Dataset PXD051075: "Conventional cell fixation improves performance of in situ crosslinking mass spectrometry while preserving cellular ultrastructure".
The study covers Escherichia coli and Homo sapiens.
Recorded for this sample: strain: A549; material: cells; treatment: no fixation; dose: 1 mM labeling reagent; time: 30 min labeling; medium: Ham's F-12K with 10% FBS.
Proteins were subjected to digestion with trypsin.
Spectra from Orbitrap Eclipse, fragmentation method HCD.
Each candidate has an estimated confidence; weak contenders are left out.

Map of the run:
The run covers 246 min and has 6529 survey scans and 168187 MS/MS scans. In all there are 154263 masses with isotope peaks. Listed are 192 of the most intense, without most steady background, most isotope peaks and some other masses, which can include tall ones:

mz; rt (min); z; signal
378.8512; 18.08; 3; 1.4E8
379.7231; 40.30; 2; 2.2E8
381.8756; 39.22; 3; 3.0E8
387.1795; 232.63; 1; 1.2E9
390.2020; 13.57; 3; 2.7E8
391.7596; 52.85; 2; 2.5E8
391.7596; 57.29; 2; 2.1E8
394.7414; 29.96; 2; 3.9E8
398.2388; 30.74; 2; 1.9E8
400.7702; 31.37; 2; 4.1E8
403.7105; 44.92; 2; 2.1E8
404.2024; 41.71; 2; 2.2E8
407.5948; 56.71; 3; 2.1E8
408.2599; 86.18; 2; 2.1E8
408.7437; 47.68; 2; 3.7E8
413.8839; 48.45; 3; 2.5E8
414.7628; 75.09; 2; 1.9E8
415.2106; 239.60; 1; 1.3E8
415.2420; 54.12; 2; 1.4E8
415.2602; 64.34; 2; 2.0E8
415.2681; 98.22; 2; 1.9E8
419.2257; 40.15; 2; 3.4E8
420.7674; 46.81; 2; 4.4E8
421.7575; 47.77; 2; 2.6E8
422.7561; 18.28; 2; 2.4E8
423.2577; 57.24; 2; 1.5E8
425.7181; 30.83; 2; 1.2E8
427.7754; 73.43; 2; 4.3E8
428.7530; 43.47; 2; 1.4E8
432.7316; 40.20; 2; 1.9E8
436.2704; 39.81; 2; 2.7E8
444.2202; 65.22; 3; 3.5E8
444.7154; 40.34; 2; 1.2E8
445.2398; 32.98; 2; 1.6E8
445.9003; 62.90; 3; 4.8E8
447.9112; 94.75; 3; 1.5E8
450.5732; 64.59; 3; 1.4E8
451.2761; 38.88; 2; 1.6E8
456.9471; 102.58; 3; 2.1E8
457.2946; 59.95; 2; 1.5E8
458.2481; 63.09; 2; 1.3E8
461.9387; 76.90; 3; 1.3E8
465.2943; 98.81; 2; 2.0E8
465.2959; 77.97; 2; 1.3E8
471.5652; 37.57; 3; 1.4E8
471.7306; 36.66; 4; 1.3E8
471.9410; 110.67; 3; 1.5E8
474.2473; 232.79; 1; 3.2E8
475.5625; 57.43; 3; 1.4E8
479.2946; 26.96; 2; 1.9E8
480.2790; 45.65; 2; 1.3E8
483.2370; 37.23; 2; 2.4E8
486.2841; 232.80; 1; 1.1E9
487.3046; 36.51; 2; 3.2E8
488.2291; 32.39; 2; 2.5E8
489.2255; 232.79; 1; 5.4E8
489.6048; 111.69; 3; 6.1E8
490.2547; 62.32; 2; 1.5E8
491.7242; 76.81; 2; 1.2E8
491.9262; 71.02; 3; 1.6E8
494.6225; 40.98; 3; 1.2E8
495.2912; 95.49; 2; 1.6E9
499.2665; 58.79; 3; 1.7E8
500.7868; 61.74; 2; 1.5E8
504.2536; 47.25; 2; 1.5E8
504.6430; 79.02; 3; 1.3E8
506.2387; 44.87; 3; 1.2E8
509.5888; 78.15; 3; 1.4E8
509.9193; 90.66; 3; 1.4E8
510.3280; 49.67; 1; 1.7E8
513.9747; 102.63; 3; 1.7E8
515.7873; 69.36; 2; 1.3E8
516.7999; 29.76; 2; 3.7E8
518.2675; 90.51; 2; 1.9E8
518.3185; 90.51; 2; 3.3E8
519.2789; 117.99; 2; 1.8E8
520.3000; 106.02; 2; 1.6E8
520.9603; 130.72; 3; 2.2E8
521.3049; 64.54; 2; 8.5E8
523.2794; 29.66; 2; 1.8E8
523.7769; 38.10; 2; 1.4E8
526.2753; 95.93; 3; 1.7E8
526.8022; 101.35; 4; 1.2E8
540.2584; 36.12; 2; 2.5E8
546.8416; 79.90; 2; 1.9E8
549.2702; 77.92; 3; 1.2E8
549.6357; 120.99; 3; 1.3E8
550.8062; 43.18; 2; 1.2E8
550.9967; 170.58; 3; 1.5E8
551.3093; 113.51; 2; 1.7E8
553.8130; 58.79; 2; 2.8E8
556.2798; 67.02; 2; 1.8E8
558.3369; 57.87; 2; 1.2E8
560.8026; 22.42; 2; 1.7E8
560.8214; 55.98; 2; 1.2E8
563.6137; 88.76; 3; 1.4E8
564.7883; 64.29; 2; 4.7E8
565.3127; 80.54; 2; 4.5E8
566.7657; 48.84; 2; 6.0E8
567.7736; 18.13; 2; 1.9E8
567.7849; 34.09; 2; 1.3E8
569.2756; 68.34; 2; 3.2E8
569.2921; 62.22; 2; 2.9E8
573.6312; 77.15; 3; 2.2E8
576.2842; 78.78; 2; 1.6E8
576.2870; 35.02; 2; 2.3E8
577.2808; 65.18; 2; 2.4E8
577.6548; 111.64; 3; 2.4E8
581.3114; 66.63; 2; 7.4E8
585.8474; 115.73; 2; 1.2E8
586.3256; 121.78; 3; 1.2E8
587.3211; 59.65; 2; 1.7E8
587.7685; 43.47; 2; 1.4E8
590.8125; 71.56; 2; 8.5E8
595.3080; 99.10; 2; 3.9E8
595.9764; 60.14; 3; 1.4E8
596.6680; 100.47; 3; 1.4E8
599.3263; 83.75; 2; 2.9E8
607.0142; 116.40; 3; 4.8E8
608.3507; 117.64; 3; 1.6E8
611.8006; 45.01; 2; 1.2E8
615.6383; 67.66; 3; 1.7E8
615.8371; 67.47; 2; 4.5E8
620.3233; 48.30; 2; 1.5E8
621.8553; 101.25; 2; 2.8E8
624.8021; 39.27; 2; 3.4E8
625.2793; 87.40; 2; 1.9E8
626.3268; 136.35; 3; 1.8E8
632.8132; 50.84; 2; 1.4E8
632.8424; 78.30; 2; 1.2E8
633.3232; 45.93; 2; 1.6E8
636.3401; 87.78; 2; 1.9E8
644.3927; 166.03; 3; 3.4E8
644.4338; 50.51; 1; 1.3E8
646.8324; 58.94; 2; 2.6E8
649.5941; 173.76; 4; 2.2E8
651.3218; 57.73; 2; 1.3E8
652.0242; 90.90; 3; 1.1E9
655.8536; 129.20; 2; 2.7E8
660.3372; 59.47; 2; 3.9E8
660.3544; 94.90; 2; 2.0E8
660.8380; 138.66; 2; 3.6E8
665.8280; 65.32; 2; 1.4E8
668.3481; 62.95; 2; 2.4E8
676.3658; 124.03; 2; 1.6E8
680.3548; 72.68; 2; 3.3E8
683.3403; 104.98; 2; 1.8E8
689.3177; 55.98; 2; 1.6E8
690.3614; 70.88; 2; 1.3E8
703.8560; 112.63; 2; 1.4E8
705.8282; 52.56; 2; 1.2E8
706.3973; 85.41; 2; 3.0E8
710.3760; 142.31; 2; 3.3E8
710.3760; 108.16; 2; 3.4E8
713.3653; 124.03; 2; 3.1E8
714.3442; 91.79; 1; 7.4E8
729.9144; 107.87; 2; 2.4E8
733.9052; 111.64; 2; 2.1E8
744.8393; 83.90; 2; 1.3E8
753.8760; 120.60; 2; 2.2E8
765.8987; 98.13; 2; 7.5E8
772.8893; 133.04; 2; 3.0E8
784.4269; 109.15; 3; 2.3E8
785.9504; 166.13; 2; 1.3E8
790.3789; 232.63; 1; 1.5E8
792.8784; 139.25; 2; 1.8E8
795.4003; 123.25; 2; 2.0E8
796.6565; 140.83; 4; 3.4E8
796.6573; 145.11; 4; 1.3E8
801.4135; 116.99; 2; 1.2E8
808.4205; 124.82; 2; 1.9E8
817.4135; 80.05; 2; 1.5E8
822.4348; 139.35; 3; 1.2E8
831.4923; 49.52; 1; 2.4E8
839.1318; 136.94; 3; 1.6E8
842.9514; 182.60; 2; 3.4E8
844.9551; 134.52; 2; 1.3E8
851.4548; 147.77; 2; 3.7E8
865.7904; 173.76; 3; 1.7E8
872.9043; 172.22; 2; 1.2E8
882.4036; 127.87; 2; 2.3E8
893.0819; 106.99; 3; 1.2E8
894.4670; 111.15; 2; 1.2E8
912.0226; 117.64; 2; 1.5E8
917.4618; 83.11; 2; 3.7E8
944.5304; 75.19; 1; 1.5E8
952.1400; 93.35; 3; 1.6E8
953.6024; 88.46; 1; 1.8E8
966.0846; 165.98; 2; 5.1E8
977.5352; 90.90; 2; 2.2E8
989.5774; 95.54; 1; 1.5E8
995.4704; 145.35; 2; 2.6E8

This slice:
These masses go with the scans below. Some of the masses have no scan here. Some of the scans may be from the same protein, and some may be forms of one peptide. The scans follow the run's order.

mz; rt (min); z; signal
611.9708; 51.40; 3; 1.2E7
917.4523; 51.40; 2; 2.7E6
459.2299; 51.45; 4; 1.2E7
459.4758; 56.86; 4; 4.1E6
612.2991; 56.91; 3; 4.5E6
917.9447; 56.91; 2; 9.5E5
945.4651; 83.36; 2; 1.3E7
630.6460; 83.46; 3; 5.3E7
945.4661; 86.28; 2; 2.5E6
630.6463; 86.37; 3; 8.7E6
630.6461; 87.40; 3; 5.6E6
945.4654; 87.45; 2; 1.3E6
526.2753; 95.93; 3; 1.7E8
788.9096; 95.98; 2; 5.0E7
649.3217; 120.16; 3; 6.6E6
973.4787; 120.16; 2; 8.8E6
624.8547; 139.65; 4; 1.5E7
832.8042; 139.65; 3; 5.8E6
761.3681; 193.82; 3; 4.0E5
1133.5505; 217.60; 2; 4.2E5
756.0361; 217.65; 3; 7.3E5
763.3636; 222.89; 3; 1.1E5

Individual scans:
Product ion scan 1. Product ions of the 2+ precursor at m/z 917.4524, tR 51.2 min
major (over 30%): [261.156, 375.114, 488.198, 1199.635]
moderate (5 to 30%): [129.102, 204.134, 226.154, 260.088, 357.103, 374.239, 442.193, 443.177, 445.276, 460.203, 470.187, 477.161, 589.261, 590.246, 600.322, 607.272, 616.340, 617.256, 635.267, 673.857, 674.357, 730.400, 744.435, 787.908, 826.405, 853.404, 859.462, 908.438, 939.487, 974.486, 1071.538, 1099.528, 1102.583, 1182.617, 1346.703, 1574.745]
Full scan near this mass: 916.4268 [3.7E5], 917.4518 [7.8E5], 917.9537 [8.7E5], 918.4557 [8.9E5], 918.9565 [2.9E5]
What each peak is: y1-H2O+ (129.102); y2+ (204.134); int(PK) (226.154); b3+ (260.088); y3+ (261.156); b4-H2O+ (357.103); y4+ (374.239); b4+ (375.114); y5+ (445.276); a5+ (460.203); b5-H2O+ (470.187); b5+ (488.198); y12++ (600.322); a6+ (607.272); y7+ (616.340); b6-H2O+ (617.256); b6+ (635.267); y13++ (673.857); y13++ M+1 (674.357); y14++ (730.400); y8+ (744.435); y15++ (787.908); y9+ (859.462); parent-H2O++ (908.438); y10+ (974.486); y11+ (1102.583); y12-NH3+ (1182.617); y12+ (1199.635); y13+ (1346.703)
Candidate: SGDDLFPKDDKGNAIGGK [firm, 99%]
Source protein: Aldo-keto reductase family 1 member B10 (AKR1B10, O60218)

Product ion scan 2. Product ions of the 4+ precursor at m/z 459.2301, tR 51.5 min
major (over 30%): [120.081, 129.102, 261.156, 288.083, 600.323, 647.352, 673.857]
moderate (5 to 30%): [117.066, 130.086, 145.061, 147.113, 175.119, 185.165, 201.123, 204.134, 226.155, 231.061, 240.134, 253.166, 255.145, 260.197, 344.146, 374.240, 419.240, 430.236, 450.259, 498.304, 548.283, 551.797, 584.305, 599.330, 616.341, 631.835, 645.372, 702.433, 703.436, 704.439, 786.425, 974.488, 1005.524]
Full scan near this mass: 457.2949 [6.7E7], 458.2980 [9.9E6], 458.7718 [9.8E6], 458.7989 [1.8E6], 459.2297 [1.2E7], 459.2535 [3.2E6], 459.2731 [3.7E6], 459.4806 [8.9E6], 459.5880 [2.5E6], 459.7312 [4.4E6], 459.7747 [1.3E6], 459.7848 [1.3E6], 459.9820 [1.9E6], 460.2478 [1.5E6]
Same neutral mass as scan 1, at another charge and at about the same time. The peaks in common include scan 1's y2+, y3+, y4+, y7+, y10+, y12++ and y13++.
What each peak is: a2+ (117.066); immonium F (120.081); y1-H2O+ (129.102); y1-NH3+ (130.086); b2+ (145.061); y1+ (147.113); y2+ (204.134); int(PK) (226.155); int(DD) (231.061); y3+ (261.156); int(GDD) (288.083); int(DDL) (344.146); y4+ (374.240); y9++ (430.236); y11++ (551.797); int(PKDDK) (584.305); y12++ (600.323); y7+ (616.341); y13++ (673.857); y10+ (974.488)
Candidate: SGDDLFPKDDKGNAIGGK [firm, 99%]
Source protein: Aldo-keto reductase family 1 member B10 (AKR1B10, O60218)
Likely also present: LRVEFPR/2 at m/z 458.77, with y1+ (175.119); y3+ (419.240); b4+ (498.304); y4+ (548.283); b5+ (645.372); y5+ (647.352)

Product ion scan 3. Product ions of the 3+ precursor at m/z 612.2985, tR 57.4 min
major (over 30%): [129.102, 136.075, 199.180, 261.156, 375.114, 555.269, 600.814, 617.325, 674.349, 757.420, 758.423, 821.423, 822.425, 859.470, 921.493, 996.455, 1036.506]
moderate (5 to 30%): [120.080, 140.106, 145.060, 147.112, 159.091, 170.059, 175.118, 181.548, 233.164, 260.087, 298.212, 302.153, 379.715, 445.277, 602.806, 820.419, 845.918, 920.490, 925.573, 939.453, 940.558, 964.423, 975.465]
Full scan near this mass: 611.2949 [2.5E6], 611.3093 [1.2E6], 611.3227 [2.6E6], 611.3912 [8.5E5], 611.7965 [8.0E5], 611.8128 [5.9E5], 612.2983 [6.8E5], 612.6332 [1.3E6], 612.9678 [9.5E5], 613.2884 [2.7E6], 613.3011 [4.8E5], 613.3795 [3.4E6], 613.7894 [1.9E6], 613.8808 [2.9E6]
Against scan 2, the neutral mass is about 0.98 Da heavier. Shared peaks include scan 2's b2+, y1+ and y3+. Moved by the same mass, divided by the ion's charge: that scan's y7+ to 617.325, y10+ to 975.465, y12++ to 600.814, y13++ to 674.349.
What each peak is: immonium F (120.080); y1-H2O+ (129.102); b2+ (145.060); y1+ (147.112); b3+ (260.087); y3+ (261.156); b4+ (375.114); y5+ (445.277); y12++ (600.814); y7+ (617.325); y13++ (674.349); y16++ (845.918); y10+ (975.465)
Candidate: SGDDLFPKDDKGN[Deamidated]AIGGK [firm, 98%]
Source protein: Aldo-keto reductase family 1 member B10 (AKR1B10, O60218)

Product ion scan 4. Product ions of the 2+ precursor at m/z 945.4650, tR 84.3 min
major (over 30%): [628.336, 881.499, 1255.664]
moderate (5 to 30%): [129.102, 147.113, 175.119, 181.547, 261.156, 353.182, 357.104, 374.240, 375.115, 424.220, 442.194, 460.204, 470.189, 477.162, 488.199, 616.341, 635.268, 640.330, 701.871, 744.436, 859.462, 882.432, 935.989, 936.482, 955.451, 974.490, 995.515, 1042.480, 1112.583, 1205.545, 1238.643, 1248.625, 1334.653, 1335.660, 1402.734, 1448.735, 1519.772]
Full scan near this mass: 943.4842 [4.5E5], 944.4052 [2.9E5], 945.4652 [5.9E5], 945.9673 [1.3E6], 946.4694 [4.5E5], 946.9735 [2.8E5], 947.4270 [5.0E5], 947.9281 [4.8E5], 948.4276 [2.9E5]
Relative to scan 2, this peptide measures about 56.02 Da heavier. Recurring here: scan 2's y1+, y3+, y4+, y7+ and y10+. Moved by the same mass, divided by the ion's charge: that scan's y12++ to 628.336, y13++ to 701.871.
What each peak is: y1-H2O+ (129.102); y1+ (147.113); y3+ (261.156); b4-H2O+ (357.104); y4+ (374.240); b4+ (375.115); a5+ (460.204); b5-H2O+ (470.189); b5+ (488.199); y7+ (616.341); y12++ (628.336); b6+ (635.268); int(PK[Propionyl]DDK) (640.330); y13++ (701.871); y8+ (744.436); y9+ (859.462); y10+ (974.490); y12-NH3+ (1238.643); y12+ (1255.664); y13+ (1402.734)
Candidate: SGDDLFPK[Propionyl]DDKGNAIGGK [good, 90%]
Source protein: Aldo-keto reductase family 1 member B10 (AKR1B10, O60218)

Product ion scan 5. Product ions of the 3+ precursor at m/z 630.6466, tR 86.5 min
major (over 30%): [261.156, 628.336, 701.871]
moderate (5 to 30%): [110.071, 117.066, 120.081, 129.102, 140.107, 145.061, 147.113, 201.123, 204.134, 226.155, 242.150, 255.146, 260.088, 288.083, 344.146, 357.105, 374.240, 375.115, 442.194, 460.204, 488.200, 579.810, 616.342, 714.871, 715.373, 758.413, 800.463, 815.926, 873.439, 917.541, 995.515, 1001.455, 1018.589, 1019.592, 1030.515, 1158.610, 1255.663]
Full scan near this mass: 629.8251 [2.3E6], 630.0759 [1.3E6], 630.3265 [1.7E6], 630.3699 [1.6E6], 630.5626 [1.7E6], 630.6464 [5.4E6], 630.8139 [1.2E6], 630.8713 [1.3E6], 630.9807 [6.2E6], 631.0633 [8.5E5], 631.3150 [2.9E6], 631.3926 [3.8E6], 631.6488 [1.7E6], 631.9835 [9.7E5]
The same neutral mass as scan 4, in a different charge state, but 2 min later. A modification may sit on another residue here, which would move the fragments between the two sites. The peaks in common include scan 4's b5+, y1+, y3+, y4+, y7+, y12+, y12++ and y13++.
What each peak is: a2+ (117.066); immonium F (120.081); y1-H2O+ (129.102); b2+ (145.061); y1+ (147.113); y2+ (204.134); int(PK) (226.155); int(K[Propionyl]G) (242.150); b3+ (260.088); y3+ (261.156); int(GDD) (288.083); int(DDL) (344.146); b4-H2O+ (357.105); y4+ (374.240); b4+ (375.115); a5+ (460.204); b5+ (488.200); y11++ (579.810); y7+ (616.342); y12++ (628.336); y13++ (701.871); y14++ (758.413); y8+ (800.463); y15++ (815.926); y16++ (873.439); y10+ (1030.515); y11+ (1158.610); y12+ (1255.663)
Candidate: SGDDLFPKDDK[Propionyl]GNAIGGK [good, 90%]
Source protein: Aldo-keto reductase family 1 member B10 (AKR1B10, O60218)

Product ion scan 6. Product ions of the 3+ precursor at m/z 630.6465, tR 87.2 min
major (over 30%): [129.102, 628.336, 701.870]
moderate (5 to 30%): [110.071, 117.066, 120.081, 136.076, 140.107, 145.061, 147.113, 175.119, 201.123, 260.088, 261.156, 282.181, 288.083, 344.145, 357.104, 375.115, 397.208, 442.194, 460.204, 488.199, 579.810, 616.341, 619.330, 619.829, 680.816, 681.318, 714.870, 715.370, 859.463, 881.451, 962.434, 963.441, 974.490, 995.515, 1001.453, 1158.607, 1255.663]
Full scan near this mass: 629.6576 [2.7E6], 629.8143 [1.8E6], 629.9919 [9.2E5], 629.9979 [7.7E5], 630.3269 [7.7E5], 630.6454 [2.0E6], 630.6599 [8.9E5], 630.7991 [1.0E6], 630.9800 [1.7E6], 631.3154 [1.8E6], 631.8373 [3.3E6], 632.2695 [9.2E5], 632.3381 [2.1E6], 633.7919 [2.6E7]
The same precursor as scan 5. A modification may sit on another residue here, which would move the fragments between the two sites. Recurring here: scan 5's y1+, y3+, y7+, y11+, y11++, y12+, y12++ and y13++.
What each peak is: a2+ (117.066); immonium F (120.081); y1-H2O+ (129.102); b2+ (145.061); y1+ (147.113); b3+ (260.088); y3+ (261.156); int(PK[Propionyl]) (282.181); int(GDD) (288.083); int(DDL) (344.145); b4-H2O+ (357.104); b4+ (375.115); int(PK[Propionyl]D) (397.208); a5+ (460.204); b5+ (488.199); y11++ (579.810); y7+ (616.341); y12-H2O++ (619.330); y12-H2O++ M+1 (619.829); y12++ (628.336); y13++ (701.870); y9+ (859.463); y10+ (974.490); y11+ (1158.607); y12+ (1255.663)
Candidate: SGDDLFPK[Propionyl]DDKGNAIGGK [good, 90%]
Source protein: Aldo-keto reductase family 1 member B10 (AKR1B10, O60218)

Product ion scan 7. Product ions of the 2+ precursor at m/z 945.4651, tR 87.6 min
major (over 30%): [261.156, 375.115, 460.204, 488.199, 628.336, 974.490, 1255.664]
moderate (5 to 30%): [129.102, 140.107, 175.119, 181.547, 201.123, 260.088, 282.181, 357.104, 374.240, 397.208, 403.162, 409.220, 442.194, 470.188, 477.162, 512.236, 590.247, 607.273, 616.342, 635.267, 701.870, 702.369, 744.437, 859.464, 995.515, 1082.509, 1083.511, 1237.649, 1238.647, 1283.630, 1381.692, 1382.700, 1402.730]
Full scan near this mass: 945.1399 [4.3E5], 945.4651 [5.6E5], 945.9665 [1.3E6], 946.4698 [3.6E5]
The same precursor as scan 4, but 3 min later. Recurring here: scan 4's y7+, y8+, y9+, y10+, y12+, y12++, y13+ and y13++.
What each peak is: y1-H2O+ (129.102); b3+ (260.088); y3+ (261.156); int(PK[Propionyl]) (282.181); b4-H2O+ (357.104); y4+ (374.240); b4+ (375.115); int(PK[Propionyl]D) (397.208); a5+ (460.204); b5-H2O+ (470.188); b5+ (488.199); int(PK[Propionyl]DD) (512.236); a6+ (607.273); y7+ (616.342); y12++ (628.336); b6+ (635.267); y13++ (701.870); y13++ M+1 (702.369); y8+ (744.437); y9+ (859.464); y10+ (974.490); y12-H2O+ (1237.649); y12-NH3+ (1238.647); y12+ (1255.664); y13+ (1402.730)
Candidate: SGDDLFPK[Propionyl]DDKGNAIGGK [good, 90%]
Source protein: Aldo-keto reductase family 1 member B10 (AKR1B10, O60218)

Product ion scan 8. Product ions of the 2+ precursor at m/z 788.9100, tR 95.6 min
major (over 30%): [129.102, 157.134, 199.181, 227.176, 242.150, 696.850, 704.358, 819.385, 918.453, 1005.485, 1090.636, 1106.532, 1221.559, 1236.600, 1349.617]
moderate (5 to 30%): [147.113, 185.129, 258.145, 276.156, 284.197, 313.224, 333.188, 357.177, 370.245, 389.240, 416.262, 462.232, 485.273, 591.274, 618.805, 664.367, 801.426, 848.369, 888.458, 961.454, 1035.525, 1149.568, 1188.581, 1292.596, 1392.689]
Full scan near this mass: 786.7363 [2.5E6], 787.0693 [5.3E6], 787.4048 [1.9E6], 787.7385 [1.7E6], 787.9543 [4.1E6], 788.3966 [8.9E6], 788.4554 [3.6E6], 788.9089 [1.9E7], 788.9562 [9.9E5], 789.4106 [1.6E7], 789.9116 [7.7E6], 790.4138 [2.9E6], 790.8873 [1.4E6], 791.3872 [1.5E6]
What each peak is: y1-H2O+ (129.102); y1+ (147.113); a2+ (157.134); b2+ (185.129); b3+ (242.150); y2-H2O+ (258.145); y2+ (276.156); y3+ (389.240); y10++ (618.805); y5+ (664.367); y12++ (696.850); y6+ (801.426); y7+ (888.458); y8+ (1035.525); y9+ (1149.568); b11+ (1188.581); y10+ (1236.600); y12+ (1392.689)
Candidate: ALGVSNFSHFQIEK [firm, 99%]
Source protein: Aldo-keto reductase family 1 member B10 (AKR1B10, O60218)
Likely also present: ILGADTSVDLEETGR/2 at m/z 788.40, with b2+ (227.176); b3+ (284.197); y3+ (333.188); y4+ (462.232); y5+ (591.274); y6+ (704.358); y7+ (819.385); y8+ (918.453); y9+ (1005.485); y10+ (1106.532); y11+ (1221.559); y12+ (1292.596); y13+ (1349.617)

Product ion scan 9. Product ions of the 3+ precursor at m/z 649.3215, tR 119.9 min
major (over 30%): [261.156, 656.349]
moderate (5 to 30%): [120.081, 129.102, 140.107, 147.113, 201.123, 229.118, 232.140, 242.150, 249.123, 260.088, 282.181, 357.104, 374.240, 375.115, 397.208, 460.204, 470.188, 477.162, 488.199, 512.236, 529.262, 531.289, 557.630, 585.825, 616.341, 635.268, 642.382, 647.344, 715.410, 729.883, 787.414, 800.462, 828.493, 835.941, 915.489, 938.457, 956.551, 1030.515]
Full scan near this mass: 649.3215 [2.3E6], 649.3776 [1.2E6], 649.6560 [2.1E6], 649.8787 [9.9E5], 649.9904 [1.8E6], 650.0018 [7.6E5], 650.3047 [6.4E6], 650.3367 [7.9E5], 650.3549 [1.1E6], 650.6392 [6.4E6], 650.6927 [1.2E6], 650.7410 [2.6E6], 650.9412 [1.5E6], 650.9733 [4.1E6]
Against scan 5, the neutral mass is about 56.02 Da heavier. Shared peaks include that scan's b4+, b5+, y1+, y3+, y4+, y7+, y8+ and y10+. Shifted by that mass, divided by the ion's charge: that scan's y12++ to 656.349, y13++ to 729.883.
What each peak is: immonium F (120.081); y1-H2O+ (129.102); y1+ (147.113); int(DL-CO) (201.123); int(DL) (229.118); int(K[Propionyl]G) (242.150); b3+ (260.088); y3+ (261.156); int(PK[Propionyl]) (282.181); b4-H2O+ (357.104); y4+ (374.240); b4+ (375.115); int(PK[Propionyl]D) (397.208); a5+ (460.204); b5-H2O+ (470.188); b5+ (488.199); int(PK[Propionyl]DD) (512.236); y7+ (616.341); b6+ (635.268); y12-H2O++ (647.344); y12++ (656.349); y13++ (729.883); y8+ (800.462); y9+ (915.489); y10+ (1030.515)
Candidate: SGDDLFPK[Propionyl]DDK[Propionyl]GNAIGGK [good, 90%]
Source protein: Aldo-keto reductase family 1 member B10 (AKR1B10, O60218)

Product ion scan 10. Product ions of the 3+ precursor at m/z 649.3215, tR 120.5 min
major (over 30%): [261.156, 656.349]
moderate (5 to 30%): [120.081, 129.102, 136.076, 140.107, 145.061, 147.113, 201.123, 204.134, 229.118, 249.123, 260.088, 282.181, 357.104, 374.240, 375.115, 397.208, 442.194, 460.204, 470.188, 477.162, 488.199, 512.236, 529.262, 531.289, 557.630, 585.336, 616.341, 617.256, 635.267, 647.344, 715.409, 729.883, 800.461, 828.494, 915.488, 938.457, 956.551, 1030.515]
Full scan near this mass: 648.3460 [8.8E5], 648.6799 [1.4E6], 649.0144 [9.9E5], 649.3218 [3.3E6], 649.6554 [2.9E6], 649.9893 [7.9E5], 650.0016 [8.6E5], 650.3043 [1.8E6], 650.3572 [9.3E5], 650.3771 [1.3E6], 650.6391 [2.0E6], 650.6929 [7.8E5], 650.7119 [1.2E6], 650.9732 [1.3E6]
The same precursor as scan 9. The peaks in common include scan 9's y3+, y4+, y7+, y8+, y9+, y10+, y12++ and y13++.
What each peak is: immonium F (120.081); y1-H2O+ (129.102); b2+ (145.061); y1+ (147.113); int(DL-CO) (201.123); y2+ (204.134); int(DL) (229.118); b3+ (260.088); y3+ (261.156); int(PK[Propionyl]) (282.181); b4-H2O+ (357.104); y4+ (374.240); b4+ (375.115); int(PK[Propionyl]D) (397.208); a5+ (460.204); b5-H2O+ (470.188); b5+ (488.199); int(PK[Propionyl]DD) (512.236); y7+ (616.341); b6-H2O+ (617.256); b6+ (635.267); y12-H2O++ (647.344); y12++ (656.349); y13++ (729.883); y8+ (800.461); y9+ (915.488); y10+ (1030.515)
Candidate: SGDDLFPK[Propionyl]DDK[Propionyl]GNAIGGK [good, 90%]
Source protein: Aldo-keto reductase family 1 member B10 (AKR1B10, O60218)

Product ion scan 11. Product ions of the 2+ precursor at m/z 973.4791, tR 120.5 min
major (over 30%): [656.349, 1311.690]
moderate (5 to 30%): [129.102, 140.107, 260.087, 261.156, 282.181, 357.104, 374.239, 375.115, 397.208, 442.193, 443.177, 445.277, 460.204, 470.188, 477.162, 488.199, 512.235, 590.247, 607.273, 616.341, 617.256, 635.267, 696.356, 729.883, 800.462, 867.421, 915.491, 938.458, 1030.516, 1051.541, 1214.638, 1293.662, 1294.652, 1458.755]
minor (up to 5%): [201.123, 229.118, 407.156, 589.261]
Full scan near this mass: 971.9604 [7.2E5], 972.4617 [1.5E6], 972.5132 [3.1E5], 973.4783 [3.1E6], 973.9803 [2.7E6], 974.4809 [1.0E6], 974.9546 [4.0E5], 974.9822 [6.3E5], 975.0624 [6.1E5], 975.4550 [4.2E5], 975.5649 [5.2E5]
The same neutral mass as scan 9, at another charge. The peaks in common include that scan's y3+, y4+, y7+, y8+, y9+, y10+, y12++ and y13++.
What each peak is: y1-H2O+ (129.102); int(DL-CO) (201.123); int(DL) (229.118); b3+ (260.087); y3+ (261.156); int(PK[Propionyl]) (282.181); b4-H2O+ (357.104); y4+ (374.239); b4+ (375.115); int(PK[Propionyl]D) (397.208); y5+ (445.277); a5+ (460.204); b5-H2O+ (470.188); b5+ (488.199); int(PK[Propionyl]DD) (512.235); a6+ (607.273); y7+ (616.341); b6-H2O+ (617.256); b6+ (635.267); y12++ (656.349); int(PK[Propionyl]DDK[Propionyl]) (696.356); y13++ (729.883); y8+ (800.462); y9+ (915.491); y10+ (1030.516); y11+ (1214.638); y12-NH3+ (1294.652); y12+ (1311.690); y13+ (1458.755)
Candidate: SGDDLFPK[Propionyl]DDK[Propionyl]GNAIGGK [good, 90%]
Source protein: Aldo-keto reductase family 1 member B10 (AKR1B10, O60218)

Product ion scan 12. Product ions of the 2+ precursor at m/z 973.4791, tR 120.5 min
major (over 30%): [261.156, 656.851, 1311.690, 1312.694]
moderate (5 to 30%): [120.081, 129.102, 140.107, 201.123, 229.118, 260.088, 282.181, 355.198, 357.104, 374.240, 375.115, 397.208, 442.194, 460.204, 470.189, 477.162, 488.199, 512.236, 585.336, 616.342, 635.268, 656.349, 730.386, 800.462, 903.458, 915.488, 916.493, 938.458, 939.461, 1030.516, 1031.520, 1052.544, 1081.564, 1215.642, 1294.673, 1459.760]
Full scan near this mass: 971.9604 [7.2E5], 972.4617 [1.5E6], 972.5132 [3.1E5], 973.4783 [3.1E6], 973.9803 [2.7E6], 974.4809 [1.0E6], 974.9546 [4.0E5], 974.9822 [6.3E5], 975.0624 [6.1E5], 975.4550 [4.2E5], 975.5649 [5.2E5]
Same precursor as scan 11 and at about the same time. Recurring here: that scan's y3+, y4+, y7+, y8+, y9+, y10+, y12+ and y12++.
What each peak is: immonium F (120.081); y1-H2O+ (129.102); b3+ (260.088); y3+ (261.156); b4-H2O+ (357.104); y4+ (374.240); b4+ (375.115); int(PK[Propionyl]D) (397.208); a5+ (460.204); b5-H2O+ (470.189); b5+ (488.199); int(PK[Propionyl]DD) (512.236); y7+ (616.342); b6+ (635.268); y12++ (656.349); y8+ (800.462); y9+ (915.488); y9+ M+1 (916.493); y10+ (1030.516); y12-NH3+ (1294.673); y12+ (1311.690)
Candidate: SGDDLFPK[Propionyl]DDK[Propionyl]GNAIGGK [good, 90%]
Source protein: Aldo-keto reductase family 1 member B10 (AKR1B10, O60218)

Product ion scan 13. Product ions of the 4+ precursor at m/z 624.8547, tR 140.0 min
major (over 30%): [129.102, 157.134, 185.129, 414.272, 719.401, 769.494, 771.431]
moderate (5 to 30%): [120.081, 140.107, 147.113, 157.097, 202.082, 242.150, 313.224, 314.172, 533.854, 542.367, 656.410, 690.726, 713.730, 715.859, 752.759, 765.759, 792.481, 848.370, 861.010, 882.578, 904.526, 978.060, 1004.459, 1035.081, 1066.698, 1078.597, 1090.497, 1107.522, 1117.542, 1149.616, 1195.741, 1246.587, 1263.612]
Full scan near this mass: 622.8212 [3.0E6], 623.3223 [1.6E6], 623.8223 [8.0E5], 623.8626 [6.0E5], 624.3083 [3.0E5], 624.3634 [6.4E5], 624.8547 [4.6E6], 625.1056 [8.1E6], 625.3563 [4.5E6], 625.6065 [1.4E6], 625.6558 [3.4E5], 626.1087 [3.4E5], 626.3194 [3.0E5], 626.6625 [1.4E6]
Against scan 8, the neutral mass is about 919.58 Da heavier. The peaks in common include scan 8's b2+, b3+ and y1+. Shifted by that mass, divided by the ion's charge: scan 8's y2+ to 1195.741 (y10+ here), y10++ to 1078.597 (y18++ here).
What each peak is: immonium F (120.081); y1-H2O+ (129.102); y1+ (147.113); int(GV) (157.097); a2+ (157.134); b2+ (185.129); int(SN) (202.082); b3+ (242.150); int(EK[Propionyl]) (314.172); y4+ (414.272); y9++ (533.854); y5+ (542.367); y6+ (656.410); b13++ (715.859); y18+++ (719.401); y7+ (769.494); y20+++ (771.431); y13++ (792.481); y14++ (861.010); y8+ (882.578); y15++ (904.526); y16++ (978.060); y17++ (1035.081); y9+ (1066.698); y18++ (1078.597); y10+ (1195.741)
Candidate: ALGVSNFSHFQIEK[Propionyl]LLNKPGLK [good, 90%]
Source protein: Aldo-keto reductase family 1 member B10 (AKR1B10, O60218)

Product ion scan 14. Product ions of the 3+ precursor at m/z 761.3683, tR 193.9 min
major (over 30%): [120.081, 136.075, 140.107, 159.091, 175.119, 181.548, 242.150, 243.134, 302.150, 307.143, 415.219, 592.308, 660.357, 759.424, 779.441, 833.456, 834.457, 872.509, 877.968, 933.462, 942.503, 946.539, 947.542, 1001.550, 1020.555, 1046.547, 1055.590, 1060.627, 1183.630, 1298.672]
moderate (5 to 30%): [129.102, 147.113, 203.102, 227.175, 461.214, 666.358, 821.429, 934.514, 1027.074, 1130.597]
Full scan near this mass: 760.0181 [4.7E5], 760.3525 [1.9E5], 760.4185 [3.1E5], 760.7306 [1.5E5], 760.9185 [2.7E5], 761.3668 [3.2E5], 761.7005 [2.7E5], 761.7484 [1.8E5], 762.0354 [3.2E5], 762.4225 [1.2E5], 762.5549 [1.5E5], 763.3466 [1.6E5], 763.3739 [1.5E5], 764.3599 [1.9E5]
What each peak is: immonium F (120.081); y1-H2O+ (129.102); y1+ (147.113); immonium W (159.091); b3-H2O+ (302.150); y6+ (660.357); y7+ (759.424); y8+ (872.509); y9+ (1001.550); y10+ (1130.597)
Candidate: ATFLDAWEAM[Oxidation]EELVDEGLVK [good, 90%]
Source protein: Aldo-keto reductase family 1 member B10 (AKR1B10, O60218)

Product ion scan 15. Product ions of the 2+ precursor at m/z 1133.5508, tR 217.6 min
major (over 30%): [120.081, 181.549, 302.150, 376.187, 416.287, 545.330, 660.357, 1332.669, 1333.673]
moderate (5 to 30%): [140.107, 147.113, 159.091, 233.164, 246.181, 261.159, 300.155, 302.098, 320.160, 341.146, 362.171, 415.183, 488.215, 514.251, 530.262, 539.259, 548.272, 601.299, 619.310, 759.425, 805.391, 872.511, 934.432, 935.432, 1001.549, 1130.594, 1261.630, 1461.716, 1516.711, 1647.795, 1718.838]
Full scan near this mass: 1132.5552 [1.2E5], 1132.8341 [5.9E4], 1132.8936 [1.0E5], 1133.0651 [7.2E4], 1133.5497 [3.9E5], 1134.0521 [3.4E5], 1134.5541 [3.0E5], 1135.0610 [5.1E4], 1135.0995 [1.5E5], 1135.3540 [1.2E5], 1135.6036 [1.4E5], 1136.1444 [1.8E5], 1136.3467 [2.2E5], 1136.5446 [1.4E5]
Relative to scan 14, the neutral mass is about 16.00 Da lighter. The peaks in common include that scan's y1+, y6+, y7+, y8+, y9+ and y10+.
What each peak is: immonium F (120.081); y1+ (147.113); immonium W (159.091); int(FL-CO) (233.164); y2+ (246.181); int(FL) (261.159); int(LDA) (300.155); int(DEG) (302.098); b3-H2O+ (302.150); b3+ (320.160); int(FLD) (376.187); int(DEGL) (415.183); y4+ (416.287); b5-H2O+ (530.262); y5+ (545.330); b5+ (548.272); b6-H2O+ (601.299); b6+ (619.310); y6+ (660.357); y7+ (759.425); b7+ (805.391); y8+ (872.511); b8+ (934.432); b8+ M+1 (935.432); y9+ (1001.549); y10+ (1130.594); y11+ (1261.630); y12+ (1332.669); y12+ M+1 (1333.673); y13+ (1461.716); y14+ (1647.795); y15+ (1718.838)
Candidate: ATFLDAWEAMEELVDEGLVK [firm, 99%]
Source protein: Aldo-keto reductase family 1 member B10 (AKR1B10, O60218)

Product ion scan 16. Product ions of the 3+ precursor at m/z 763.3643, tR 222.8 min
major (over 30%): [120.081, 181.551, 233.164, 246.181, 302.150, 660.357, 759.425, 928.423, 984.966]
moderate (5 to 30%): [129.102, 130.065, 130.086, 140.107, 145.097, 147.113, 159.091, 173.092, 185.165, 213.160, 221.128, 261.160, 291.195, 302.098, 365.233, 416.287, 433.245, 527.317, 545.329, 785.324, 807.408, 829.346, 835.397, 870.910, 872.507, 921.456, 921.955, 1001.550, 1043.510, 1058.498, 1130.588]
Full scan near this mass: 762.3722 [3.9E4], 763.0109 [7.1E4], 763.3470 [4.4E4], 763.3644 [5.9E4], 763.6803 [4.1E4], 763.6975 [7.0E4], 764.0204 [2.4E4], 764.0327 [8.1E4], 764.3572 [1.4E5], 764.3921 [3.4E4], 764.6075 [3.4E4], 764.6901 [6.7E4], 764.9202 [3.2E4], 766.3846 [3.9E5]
Against scan 15, this peptide measures about 21.98 Da heavier. Recurring here: that scan's y2+, y4+, y5+, y6+, y7+, y8+, y9+ and y10+.
What each peak is: immonium F (120.081); y1-H2O+ (129.102); y1-NH3+ (130.086); a2+ (145.097); y1+ (147.113); immonium W (159.091); b2+ (173.092); int(LV-CO) (185.165); int(LV) (213.160); int(FL-CO) (233.164); y2+ (246.181); int(FL) (261.160); int(DEG) (302.098); b3-H2O+ (302.150); y4+ (416.287); b4+ (433.245); y5-H2O+ (527.317); y5+ (545.329); y6+ (660.357); y7+ (759.425); y14++ (835.397); y15++ (870.910); y8+ (872.507); y16++ (928.423); y17++ (984.966); y9+ (1001.550); y18++ (1058.498); y10+ (1130.588)
Candidate: ATFLDAWEAMEELVDEGLVK plus a sodium ion in place of a proton (+21.982 Da), site not determined [good, 90%]
Source protein: Aldo-keto reductase family 1 member B10 (AKR1B10, O60218)

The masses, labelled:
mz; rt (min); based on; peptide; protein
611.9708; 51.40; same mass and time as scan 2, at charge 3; SGDDLFPKDDKGNAIGGK; AKR1B10
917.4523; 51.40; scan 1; SGDDLFPKDDKGNAIGGK; AKR1B10
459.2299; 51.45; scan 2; SGDDLFPKDDKGNAIGGK; AKR1B10
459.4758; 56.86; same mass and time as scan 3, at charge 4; SGDDLFPKDDKGN[Deamidated]AIGGK; AKR1B10
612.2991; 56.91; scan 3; SGDDLFPKDDKGN[Deamidated]AIGGK; AKR1B10
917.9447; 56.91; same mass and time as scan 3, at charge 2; SGDDLFPKDDKGN[Deamidated]AIGGK; AKR1B10
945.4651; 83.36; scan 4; SGDDLFPK[Propionyl]DDKGNAIGGK; AKR1B10
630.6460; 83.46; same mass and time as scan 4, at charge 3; SGDDLFPK[Propionyl]DDKGNAIGGK; AKR1B10
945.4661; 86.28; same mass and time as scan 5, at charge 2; SGDDLFPKDDK[Propionyl]GNAIGGK; AKR1B10
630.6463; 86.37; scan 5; SGDDLFPKDDK[Propionyl]GNAIGGK; AKR1B10
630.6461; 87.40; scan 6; SGDDLFPK[Propionyl]DDKGNAIGGK; AKR1B10
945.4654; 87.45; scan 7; SGDDLFPK[Propionyl]DDKGNAIGGK; AKR1B10
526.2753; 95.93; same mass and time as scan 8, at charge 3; ALGVSNFSHFQIEK; AKR1B10
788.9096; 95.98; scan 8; ALGVSNFSHFQIEK; AKR1B10
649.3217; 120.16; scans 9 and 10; SGDDLFPK[Propionyl]DDK[Propionyl]GNAIGGK; AKR1B10
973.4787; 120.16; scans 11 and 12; SGDDLFPK[Propionyl]DDK[Propionyl]GNAIGGK; AKR1B10
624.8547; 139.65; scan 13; ALGVSNFSHFQIEK[Propionyl]LLNKPGLK; AKR1B10
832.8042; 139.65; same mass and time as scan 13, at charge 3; ALGVSNFSHFQIEK[Propionyl]LLNKPGLK; AKR1B10
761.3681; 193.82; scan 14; ATFLDAWEAM[Oxidation]EELVDEGLVK; AKR1B10
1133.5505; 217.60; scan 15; ATFLDAWEAMEELVDEGLVK; AKR1B10
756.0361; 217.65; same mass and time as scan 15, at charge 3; ATFLDAWEAMEELVDEGLVK; AKR1B10
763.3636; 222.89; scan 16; ATFLDAWEAMEELVDEGLVK + a sodium ion in place of a proton (+21.982 Da) (site open); AKR1B10

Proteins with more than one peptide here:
- Scans 1, 2, 3, 4, 5, 6, 7, 8, 9, 10, 11, 12, 13, 14, 15 and 16: 4 peptides of Aldo-keto reductase family 1 member B10 (AKR1B10, O60218). These scans cover residues 118-177 of its 316 residues.